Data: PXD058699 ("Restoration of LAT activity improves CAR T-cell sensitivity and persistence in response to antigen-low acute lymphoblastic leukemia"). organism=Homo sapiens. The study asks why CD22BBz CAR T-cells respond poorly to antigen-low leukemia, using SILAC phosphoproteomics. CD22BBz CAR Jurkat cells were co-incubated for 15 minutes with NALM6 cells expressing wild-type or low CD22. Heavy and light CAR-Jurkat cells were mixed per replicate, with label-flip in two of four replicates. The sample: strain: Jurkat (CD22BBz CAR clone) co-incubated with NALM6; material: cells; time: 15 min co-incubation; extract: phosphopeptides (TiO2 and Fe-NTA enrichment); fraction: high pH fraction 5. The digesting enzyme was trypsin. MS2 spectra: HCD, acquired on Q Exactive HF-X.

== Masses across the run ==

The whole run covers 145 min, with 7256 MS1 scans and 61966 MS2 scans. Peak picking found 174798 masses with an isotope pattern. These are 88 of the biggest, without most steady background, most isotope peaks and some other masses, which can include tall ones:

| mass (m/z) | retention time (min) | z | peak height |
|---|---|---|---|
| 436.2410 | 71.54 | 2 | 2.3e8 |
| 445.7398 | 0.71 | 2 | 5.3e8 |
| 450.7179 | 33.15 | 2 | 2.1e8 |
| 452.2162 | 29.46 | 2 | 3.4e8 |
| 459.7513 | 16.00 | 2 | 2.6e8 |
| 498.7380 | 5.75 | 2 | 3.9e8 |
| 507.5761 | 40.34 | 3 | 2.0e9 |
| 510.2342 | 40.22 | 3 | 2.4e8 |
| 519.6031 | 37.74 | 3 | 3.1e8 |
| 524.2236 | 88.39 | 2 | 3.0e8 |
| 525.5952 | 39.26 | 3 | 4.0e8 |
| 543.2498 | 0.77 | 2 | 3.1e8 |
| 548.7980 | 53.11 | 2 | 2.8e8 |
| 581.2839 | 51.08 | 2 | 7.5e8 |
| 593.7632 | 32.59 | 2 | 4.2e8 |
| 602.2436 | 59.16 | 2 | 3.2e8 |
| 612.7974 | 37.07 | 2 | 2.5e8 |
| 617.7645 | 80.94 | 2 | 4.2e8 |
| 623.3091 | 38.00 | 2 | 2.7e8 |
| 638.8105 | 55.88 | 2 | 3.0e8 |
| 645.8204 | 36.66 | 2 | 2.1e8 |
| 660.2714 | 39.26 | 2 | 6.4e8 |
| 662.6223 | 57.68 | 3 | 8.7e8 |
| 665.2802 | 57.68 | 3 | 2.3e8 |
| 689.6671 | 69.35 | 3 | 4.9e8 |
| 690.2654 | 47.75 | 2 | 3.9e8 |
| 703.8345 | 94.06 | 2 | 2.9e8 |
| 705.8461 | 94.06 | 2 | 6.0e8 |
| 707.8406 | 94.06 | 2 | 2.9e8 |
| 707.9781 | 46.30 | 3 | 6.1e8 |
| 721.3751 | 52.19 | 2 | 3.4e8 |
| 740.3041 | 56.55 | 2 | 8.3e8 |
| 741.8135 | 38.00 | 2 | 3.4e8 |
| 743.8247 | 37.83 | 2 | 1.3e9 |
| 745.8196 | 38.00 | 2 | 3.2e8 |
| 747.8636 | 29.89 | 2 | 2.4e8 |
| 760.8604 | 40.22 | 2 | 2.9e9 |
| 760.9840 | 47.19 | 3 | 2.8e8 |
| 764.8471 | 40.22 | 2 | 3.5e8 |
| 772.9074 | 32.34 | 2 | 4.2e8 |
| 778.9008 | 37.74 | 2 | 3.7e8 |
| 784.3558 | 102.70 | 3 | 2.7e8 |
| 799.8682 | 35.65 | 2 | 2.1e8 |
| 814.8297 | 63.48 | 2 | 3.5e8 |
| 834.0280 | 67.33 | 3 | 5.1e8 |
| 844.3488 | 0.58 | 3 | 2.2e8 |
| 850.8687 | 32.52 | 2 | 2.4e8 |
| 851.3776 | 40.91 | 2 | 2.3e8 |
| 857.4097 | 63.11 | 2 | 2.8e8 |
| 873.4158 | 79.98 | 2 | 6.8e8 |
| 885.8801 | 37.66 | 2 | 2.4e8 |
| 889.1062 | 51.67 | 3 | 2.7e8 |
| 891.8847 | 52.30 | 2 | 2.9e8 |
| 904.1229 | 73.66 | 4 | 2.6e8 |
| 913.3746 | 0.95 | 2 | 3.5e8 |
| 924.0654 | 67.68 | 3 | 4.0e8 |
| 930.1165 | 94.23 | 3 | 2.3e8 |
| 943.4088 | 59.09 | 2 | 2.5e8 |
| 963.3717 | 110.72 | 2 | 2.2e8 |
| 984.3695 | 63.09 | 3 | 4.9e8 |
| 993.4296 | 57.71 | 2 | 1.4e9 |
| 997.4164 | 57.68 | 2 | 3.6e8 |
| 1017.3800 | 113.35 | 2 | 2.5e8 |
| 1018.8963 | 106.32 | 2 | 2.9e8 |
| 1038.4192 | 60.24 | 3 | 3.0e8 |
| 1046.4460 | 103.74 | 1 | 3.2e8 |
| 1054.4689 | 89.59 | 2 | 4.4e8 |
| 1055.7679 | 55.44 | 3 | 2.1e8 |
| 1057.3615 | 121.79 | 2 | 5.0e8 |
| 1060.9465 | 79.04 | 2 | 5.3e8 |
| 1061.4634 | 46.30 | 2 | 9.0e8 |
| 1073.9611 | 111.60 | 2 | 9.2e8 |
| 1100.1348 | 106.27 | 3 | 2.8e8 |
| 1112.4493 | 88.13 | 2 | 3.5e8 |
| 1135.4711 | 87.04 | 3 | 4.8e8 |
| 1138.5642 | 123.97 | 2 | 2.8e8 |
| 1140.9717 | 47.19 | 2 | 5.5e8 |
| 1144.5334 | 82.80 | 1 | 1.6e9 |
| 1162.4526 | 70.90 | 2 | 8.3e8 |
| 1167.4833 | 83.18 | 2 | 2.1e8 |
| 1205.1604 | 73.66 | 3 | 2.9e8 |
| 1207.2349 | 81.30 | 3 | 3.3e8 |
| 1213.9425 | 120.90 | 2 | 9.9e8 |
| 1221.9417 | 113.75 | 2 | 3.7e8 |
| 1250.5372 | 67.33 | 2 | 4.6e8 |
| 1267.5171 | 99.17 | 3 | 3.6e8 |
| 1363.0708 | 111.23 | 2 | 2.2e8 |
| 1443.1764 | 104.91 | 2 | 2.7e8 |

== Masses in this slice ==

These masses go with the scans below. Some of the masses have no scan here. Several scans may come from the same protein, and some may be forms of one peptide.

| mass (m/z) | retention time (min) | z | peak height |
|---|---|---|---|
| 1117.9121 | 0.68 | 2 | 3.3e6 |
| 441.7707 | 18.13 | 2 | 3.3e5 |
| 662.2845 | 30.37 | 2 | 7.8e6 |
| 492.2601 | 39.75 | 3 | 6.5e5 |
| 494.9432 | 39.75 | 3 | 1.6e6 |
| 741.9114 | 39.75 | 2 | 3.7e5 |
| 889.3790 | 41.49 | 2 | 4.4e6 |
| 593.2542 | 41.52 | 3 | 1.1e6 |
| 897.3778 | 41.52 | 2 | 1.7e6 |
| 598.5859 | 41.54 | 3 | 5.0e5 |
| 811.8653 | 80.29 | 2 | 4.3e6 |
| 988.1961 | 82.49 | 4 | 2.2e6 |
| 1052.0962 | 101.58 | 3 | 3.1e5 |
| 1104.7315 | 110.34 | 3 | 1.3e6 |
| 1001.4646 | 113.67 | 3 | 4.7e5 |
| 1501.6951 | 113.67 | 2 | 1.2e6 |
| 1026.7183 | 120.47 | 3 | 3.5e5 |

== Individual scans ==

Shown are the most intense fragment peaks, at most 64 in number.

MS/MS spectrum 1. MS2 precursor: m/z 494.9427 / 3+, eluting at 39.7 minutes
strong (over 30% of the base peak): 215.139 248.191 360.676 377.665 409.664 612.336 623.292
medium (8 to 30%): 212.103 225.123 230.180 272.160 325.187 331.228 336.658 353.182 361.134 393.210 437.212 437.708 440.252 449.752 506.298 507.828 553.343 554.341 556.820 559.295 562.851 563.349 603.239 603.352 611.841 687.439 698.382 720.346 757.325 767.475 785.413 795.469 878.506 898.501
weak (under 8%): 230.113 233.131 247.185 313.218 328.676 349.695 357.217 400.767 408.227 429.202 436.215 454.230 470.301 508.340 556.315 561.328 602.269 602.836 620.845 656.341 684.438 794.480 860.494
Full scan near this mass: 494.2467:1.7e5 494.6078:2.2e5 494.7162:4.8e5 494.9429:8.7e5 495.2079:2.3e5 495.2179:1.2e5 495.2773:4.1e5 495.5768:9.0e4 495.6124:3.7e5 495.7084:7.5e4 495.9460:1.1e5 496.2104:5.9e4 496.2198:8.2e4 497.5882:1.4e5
Ion assignments: y2 +PK(+4) = 248.191, y3 +T(ph) = 429.202, y4 +K(+4) = 561.328, y5 +H = 698.382, y5++ = 349.695, y6 +S = 785.413, y6++ = 393.210, y7 +L = 898.501, y7++ = 449.752, y8++ +L = 506.298, y9++ +T = 556.820, y10++ +Q = 620.845, y2-H2O = 230.180, y3-H3PO4 = 331.228, y4-H2O++ = 272.160, y6-H3PO4 = 687.439, y7-H3PO4++ = 400.767, y9-H3PO4++ = 507.828, y10-H2O++ = 611.841, y10-NH3++ = 612.336, b2-H2O = 225.123, b3-H2O = 353.182, b4-H2O = 454.230, a2 = 215.139, internal-QT-H2O = 212.103, internal-QT = 230.113, internal-SHK(+4) = 357.217, internal-LSHK(+4) = 470.301
Top hit: EIQTLLSHK(+4)T(ph)PK(+4)
Confidence: near certain, 99%

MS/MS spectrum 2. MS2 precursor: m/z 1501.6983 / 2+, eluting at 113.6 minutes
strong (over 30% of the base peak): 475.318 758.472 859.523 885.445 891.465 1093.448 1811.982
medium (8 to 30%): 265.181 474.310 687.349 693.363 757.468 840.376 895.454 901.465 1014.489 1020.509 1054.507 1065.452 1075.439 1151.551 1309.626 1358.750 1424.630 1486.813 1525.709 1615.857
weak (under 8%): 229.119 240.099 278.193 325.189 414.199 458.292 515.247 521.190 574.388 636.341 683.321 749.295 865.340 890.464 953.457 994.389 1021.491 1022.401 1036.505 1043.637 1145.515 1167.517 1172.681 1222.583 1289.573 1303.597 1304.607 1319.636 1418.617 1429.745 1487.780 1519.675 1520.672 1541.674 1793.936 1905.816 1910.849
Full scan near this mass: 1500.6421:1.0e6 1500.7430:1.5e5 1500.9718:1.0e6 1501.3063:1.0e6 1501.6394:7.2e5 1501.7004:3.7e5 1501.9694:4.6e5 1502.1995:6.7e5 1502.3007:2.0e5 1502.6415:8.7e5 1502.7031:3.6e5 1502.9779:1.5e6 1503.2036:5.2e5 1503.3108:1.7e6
Ion assignments: y2 +NK(+4) = 265.181, y4 +PI = 475.318, y5 +V = 574.388, y7 +PS = 758.472, y8 +T = 859.523, y10 +AL = 1043.637, y11 +E = 1172.681, y13 +GE = 1358.750, y15 +GA = 1486.813, y16 +E = 1615.857, y18 +PV = 1811.982, b2 +VE = 229.119, b6 = 749.295, y4-NH3 = 458.292, y18-H2O = 1793.936, b9-H3PO4 = 1022.401, b10-H3PO4 = 1093.448, b12-H3PO4 = 1289.573, b13-H3PO4 = 1418.617, internal-PIN = 325.189, internal-EFDE = 521.190
Top hit: VEFDEEFS(ph)GAPVEGAGEEALTPSVPINK(+4)
Confidence: near certain, 99%

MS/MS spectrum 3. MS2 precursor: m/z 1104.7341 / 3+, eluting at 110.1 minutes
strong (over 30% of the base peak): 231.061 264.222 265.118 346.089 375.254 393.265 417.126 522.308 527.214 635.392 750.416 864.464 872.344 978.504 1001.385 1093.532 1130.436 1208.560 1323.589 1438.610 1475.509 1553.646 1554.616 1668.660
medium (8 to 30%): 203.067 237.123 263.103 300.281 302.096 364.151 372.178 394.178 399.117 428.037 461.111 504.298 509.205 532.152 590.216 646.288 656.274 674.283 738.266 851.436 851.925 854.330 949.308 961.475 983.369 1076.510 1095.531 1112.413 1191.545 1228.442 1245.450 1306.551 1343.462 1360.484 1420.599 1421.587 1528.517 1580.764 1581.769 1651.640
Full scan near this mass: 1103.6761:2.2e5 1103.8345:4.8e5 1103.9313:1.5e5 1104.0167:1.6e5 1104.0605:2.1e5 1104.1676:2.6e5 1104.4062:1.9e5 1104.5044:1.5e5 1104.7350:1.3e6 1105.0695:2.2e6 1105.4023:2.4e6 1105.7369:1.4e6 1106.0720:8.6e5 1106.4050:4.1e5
Ion assignments: y2 +LK(+4) = 264.222, y3 +E = 393.265, y4 +E = 522.308, y5 +L = 635.392, y6 +D = 750.416, y7 +N = 864.464, y8 +N = 978.504, y9 +D = 1093.532, y10 +D = 1208.560, y11 +D = 1323.589, y12 +D = 1438.610, y13 +D = 1553.646, y14 +D = 1668.660, b2 +YT = 265.118, b4 +FD = 527.214, b5 +F = 674.283, y3-H2O = 375.254, y4-H2O = 504.298, y8-NH3 = 961.475, y9-NH3 = 1076.510, y11-NH3 = 1306.551, y12-H2O = 1420.599, y12-NH3 = 1421.587, y14-NH3 = 1651.640, b3-H2O = 394.178, b4-H2O = 509.205, b5-H2O = 656.274, b7-H3PO4 = 872.344, b8-H3PO4 = 1001.385, b9-H3PO4 = 1130.436, b10-H3PO4 = 1245.450, b11-H3PO4 = 1360.484, b12-H3PO4 = 1475.509, a2 = 237.123, a5 = 646.288, internal-DD-CO = 203.067, internal-DD = 231.061, internal-FD = 263.103, internal-DDD = 346.089, internal-TFD = 364.151, internal-LEE = 372.178, internal-DDDA = 417.126
Top hit: YTFDFS(ph)EEEDDDADDDDDDNNDLEELK(+4)
Confidence: near certain, 99%

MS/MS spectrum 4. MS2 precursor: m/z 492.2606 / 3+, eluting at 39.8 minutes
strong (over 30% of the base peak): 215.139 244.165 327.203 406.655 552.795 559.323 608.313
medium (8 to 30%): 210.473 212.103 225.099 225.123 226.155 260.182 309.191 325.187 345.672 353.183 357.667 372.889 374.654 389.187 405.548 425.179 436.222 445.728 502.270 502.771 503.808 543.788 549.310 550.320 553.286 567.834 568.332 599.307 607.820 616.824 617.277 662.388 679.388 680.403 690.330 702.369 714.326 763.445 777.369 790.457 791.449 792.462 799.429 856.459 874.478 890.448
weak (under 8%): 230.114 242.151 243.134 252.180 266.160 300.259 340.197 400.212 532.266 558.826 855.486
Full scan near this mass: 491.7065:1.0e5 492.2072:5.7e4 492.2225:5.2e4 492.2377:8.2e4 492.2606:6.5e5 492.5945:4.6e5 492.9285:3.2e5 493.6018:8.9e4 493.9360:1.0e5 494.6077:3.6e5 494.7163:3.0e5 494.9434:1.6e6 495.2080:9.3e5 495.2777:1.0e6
Against scan 1, the neutral mass is about 8.05 Da lighter. Moved by the same mass, divided by the ion's charge: that scan's y5 to 690.330, y5++ to 345.672, y6 to 777.369, y6++ to 389.187, y7 to 890.448.
Ion assignments: y2 +PK = 244.165, y3 +T(ph) = 425.179, y5 +HK = 690.330, y5++ = 345.672, y6 +S = 777.369, y6++ = 389.187, y7 +L = 890.448, y7++ = 445.728, y8++ +L = 502.270, y9++ +T = 552.795, y10++ +Q = 616.824, b2 +EI = 243.134, y2-H2O = 226.155, y3-H3PO4 = 327.203, y6-H3PO4 = 679.388, y6-H3PO4++ = 340.197, y9-H3PO4++ = 503.808, y9-H2O++ = 543.788, y10-H3PO4++ = 567.834, y10-H2O++ = 607.820, y10-NH3++ = 608.313, b2-H2O = 225.123, b3-H2O = 353.183, b6-H2O = 680.403, a2 = 215.139, internal-QT-H2O = 212.103, internal-SH = 225.099, internal-QT = 230.114, internal-IQ = 242.151, internal-HK = 266.160, y8++ iso1 = 502.771, y10-H3PO4++ iso1 = 568.332
Top hit: EIQTLLSHKT(ph)PK
Confidence: near certain, 99%

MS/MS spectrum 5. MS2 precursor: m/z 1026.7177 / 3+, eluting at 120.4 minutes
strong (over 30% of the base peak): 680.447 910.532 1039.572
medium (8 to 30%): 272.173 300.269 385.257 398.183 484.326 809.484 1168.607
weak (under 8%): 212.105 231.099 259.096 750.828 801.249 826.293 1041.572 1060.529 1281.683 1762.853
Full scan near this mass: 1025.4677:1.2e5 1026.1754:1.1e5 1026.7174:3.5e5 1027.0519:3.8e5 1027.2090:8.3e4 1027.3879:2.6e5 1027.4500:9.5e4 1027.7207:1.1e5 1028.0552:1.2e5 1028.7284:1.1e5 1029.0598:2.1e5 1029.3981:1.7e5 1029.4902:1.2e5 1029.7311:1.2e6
Ion assignments: y2 +PR = 272.173, y3 +I = 385.257, y4 +V = 484.326, y6 +PV = 680.447, y7 +E = 809.484, y8 +T = 910.532, y9 +E = 1039.572, y10 +E = 1168.607, y11 +L = 1281.683, b2 +NP = 212.105, b3 +W = 398.183, b7-H3PO4 = 826.293, internal-ET = 231.099
Top hit: NPWS(ph)DDES(ph)KS(ph)ES(ph)DLEETEPVVIPR
Confidence: likely, 80%
Could also be: other (long shot, 20%)

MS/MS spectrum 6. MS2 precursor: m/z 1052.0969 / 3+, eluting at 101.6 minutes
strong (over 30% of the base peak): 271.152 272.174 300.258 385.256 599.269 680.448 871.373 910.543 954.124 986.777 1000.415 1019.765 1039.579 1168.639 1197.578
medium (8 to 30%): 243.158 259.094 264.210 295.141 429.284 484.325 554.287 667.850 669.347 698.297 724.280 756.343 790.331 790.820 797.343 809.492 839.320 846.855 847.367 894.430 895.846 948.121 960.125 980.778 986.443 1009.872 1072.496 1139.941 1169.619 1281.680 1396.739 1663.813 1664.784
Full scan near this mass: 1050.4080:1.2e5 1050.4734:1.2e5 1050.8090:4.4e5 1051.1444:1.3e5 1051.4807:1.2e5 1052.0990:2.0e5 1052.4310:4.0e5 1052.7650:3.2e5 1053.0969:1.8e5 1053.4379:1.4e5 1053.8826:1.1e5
Ion assignments: y2 +PR = 272.174, y3 +I = 385.256, y4 +V = 484.325, y6 +PV = 680.448, y7 +E = 809.492, y8 +T = 910.543, y9 +E = 1039.579, y10 +E = 1168.639, y12 +DL = 1396.739, b2 +RN = 271.152, b4 +PW = 554.287, b6 +SD = 756.343, b7 +D = 871.373, b8 +E = 1000.415, b10-H3PO4++ = 599.269, a2 = 243.158, internal-EE = 259.094
Top hit: RNPWSDDES(ph)KS(ph)ES(ph)DLEETEPVVIPR
Confidence: very likely, 90%

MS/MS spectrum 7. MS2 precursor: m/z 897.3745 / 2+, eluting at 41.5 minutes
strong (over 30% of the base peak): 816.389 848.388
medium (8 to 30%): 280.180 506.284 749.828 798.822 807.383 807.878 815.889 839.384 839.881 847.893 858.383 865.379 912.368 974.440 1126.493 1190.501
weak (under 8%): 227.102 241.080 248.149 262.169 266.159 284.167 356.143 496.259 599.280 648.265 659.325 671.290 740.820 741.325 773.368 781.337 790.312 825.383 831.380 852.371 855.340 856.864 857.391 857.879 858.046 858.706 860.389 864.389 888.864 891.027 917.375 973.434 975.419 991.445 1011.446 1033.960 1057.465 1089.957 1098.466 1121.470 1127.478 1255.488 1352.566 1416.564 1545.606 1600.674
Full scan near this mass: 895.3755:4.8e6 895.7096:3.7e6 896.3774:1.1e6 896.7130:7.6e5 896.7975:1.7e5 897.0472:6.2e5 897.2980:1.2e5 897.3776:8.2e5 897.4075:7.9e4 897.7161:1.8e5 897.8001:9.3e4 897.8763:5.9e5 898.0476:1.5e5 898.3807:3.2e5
Ion assignments: y2 +EK(+4) = 280.180, y4 +PE = 506.284, b4 = 496.259, b5 +Y = 659.325, b6 +N = 773.368, b7 +S = 860.389, b8 +N = 974.440, b9 +M(ox) = 1121.470, y2-H2O = 262.169, b10-H3PO4 = 1190.501, precursor-H3PO4++ = 848.388, precursor-CH4SO++ = 865.379, precursor-NH3++ = 888.864, internal-PEE = 356.143
Top hit: R(+6)FGEYNSNM(ox)S(ph)PEEK(+4)
Confidence: near certain, 99%

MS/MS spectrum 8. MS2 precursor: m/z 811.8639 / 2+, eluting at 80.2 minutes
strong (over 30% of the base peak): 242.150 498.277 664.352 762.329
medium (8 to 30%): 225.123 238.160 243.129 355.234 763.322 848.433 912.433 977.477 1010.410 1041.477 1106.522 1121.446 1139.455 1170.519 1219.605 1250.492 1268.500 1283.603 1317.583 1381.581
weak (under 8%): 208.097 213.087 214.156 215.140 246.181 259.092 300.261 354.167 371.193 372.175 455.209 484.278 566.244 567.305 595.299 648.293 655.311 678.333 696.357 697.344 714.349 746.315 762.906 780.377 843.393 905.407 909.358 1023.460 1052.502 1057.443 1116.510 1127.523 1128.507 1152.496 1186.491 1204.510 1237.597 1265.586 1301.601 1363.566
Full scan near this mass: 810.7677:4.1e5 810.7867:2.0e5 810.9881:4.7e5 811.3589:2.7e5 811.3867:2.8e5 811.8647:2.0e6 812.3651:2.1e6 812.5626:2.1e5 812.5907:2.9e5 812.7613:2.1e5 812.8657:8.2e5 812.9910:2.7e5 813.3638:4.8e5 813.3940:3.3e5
Ion assignments: y2 +GR(+6) = 238.160, y4 +PY = 498.277, y6 +PS(ph) = 762.329, y7 +M(ox) = 909.358, y8 +T = 1010.410, y9 +E = 1139.455, y10 +E = 1268.500, y11 +L = 1381.581, b2 +LQ = 242.150, b3 +L = 355.234, b4 +E = 484.278, y6-H3PO4 = 664.352, y8-H3PO4 = 912.433, y9-H3PO4 = 1041.477, y9-H2O = 1121.446, y10-H3PO4 = 1170.519, y10-H2O = 1250.492, y11-H3PO4 = 1283.603, y11-CH4SO = 1317.583, y11-H2O = 1363.566, y12-H2O++ = 746.315, b2-NH3 = 225.123, b6-H2O = 696.357, b6-NH3 = 697.344, b7-H2O = 843.393, a2 = 214.156, internal-EE = 259.092, internal-LEE-H2O = 354.167, internal-QLE = 371.193, internal-LEE = 372.175
Top hit: LQLEETM(ox)PS(ph)PYGR(+6)
Confidence: near certain, 99%

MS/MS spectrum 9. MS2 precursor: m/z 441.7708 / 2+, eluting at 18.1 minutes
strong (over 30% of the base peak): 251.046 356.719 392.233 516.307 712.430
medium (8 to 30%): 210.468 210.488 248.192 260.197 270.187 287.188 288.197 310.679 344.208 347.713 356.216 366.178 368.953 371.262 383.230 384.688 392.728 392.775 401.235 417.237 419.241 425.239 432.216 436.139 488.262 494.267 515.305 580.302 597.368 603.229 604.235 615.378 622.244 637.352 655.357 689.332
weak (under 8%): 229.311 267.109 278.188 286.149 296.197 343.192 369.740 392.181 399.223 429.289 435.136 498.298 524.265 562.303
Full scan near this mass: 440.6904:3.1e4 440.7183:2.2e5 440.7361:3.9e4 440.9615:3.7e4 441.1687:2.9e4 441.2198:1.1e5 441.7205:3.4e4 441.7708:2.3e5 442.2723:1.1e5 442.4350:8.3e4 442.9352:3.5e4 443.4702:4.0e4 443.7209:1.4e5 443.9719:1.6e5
Ion assignments: y2 +HK(+4) = 288.197, y3 +E = 417.237, y4 +V = 516.307, y5 +V = 615.378, y6 +P = 712.430, y6++ = 356.719, y2-H2O = 270.187, y4-H2O = 498.298, y5-H2O = 597.368, y6-H2O++ = 347.713, internal-PVV = 296.197, internal-VEH = 366.178, internal-PVVE = 425.239, internal-PVVEH = 562.303
Top hit: GIPVVEHK(+4)
Confidence: near certain, 99%

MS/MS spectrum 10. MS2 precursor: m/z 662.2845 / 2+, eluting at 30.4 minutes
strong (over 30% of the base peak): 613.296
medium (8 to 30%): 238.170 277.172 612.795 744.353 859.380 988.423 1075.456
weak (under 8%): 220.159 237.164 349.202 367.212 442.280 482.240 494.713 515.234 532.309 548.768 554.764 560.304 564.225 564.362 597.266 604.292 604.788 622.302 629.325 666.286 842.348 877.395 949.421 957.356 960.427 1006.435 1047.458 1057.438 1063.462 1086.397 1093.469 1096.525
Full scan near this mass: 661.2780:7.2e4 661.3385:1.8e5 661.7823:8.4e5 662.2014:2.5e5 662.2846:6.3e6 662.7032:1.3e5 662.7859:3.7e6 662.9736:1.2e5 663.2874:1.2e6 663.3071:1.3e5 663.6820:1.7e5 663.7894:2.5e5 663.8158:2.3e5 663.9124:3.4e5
Ion assignments: y2 +SK(+4) = 238.170, y3 +E = 367.212, y4 +D = 482.240, y5 +D = 597.266, b2 +R(+6)N = 277.172, b4 +PW = 560.304, b7 +S(ph)DD = 957.356, b8 +E = 1086.397, y2-H2O = 220.159, y3-H2O = 349.202, y6-H3PO4 = 666.286, y8-H3PO4 = 949.421, y9-H3PO4 = 1063.462, b5-H3PO4 = 629.325, b6-H3PO4 = 744.353, b7-H3PO4 = 859.380, b8-H3PO4 = 988.423, b8-H3PO4++ = 494.713, b9-H3PO4 = 1075.456, a4 = 532.309, precursor-H3PO4++ = 613.296
Top hit: R(+6)NPWS(ph)DDESK(+4)
Confidence: near certain, 99%

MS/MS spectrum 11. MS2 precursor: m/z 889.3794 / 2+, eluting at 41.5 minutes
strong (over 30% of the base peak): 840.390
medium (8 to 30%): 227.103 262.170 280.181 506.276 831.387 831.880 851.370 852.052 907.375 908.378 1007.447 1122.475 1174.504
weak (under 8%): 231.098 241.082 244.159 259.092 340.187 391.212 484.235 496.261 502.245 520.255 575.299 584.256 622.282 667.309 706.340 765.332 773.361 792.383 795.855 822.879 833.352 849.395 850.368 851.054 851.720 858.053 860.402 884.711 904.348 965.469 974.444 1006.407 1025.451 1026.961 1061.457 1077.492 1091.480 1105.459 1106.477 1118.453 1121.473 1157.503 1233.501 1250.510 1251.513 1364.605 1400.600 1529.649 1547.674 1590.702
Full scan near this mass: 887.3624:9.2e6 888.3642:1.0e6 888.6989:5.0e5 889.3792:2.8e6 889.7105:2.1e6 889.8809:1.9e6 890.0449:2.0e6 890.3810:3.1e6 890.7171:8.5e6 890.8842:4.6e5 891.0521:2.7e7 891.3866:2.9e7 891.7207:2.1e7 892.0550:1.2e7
Relative to scan 7, the neutral mass is about 15.99 Da lighter. Recurring here: that scan's b4, b6, b7, b8, y2 and y4.
Ion assignments: y2 +EK(+4) = 280.181, y4 +PE = 506.276, b4 = 496.261, b6 +YN = 773.361, b7 +S = 860.402, b8 +N = 974.444, y2-H2O = 262.170, y3-H2O = 391.212, y5-H3PO4 = 575.299, y6-H3PO4 = 706.340, b10-H3PO4 = 1174.504, b12-H3PO4 = 1400.600, b13-H3PO4 = 1529.649, b13-H3PO4++ = 765.332, precursor-H3PO4++ = 840.390, internal-PE = 227.103, internal-EE-CO = 231.098, internal-EE-H2O = 241.082, internal-EE = 259.092
Top hit: R(+6)FGEYNSNMS(ph)PEEK(+4)
Confidence: near certain, 99%

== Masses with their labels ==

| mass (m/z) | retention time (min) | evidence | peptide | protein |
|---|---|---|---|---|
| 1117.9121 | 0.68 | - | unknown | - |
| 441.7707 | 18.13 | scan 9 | GIPVVEHK(+4) | TOP2B (or a close relative) |
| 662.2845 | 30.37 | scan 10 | R(+6)NPWS(ph)DDESK(+4) | TOP2B |
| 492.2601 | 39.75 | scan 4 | EIQTLLSHKT(ph)PK | NOP14 |
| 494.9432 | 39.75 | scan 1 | EIQTLLSHK(+4)T(ph)PK(+4) | NOP14 |
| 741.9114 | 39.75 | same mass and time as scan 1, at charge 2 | EIQTLLSHK(+4)T(ph)PK(+4) | NOP14 |
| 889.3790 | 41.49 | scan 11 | R(+6)FGEYNSNMS(ph)PEEK(+4) | NOP14 |
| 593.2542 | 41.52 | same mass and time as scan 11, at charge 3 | R(+6)FGEYNSNMS(ph)PEEK(+4) | NOP14 |
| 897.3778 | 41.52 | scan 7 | R(+6)FGEYNSNM(ox)S(ph)PEEK(+4) | NOP14 |
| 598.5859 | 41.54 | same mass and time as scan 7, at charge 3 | R(+6)FGEYNSNM(ox)S(ph)PEEK(+4) | NOP14 |
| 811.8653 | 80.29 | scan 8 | LQLEETM(ox)PS(ph)PYGR(+6) | TOP2B |
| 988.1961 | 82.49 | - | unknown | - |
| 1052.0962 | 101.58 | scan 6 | RNPWSDDES(ph)KS(ph)ES(ph)DLEETEPVVIPR | TOP2B |
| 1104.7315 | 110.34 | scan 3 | YTFDFS(ph)EEEDDDADDDDDDNNDLEELK(+4) | TOP2B |
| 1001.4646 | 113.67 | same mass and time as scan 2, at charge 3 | VEFDEEFS(ph)GAPVEGAGEEALTPSVPINK(+4) | TOP2B |
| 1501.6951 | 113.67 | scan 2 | VEFDEEFS(ph)GAPVEGAGEEALTPSVPINK(+4) | TOP2B |
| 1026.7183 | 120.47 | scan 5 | NPWS(ph)DDES(ph)KS(ph)ES(ph)DLEETEPVVIPR (uncertain) | TOP2B, if the peptide is right |

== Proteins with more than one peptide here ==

- Scans 1, 4, 7 and 11: 2 peptides of Nucleolar protein 14 (NOP14, P78316). These scans cover residues 87-100 and 227-238 of its 857 residues.
- Scans 2, 3, 6, 8, 9 and 10: 6 peptides of DNA topoisomerase 2-beta (TOP2B, Q02880). These scans cover residues 145-152, 1228-1240, 1272-1299, 1332-1356 and 1370-1396 of its 1626 residues. 1 of the peptides could also come from a close relative. Scan 5 may belong here too.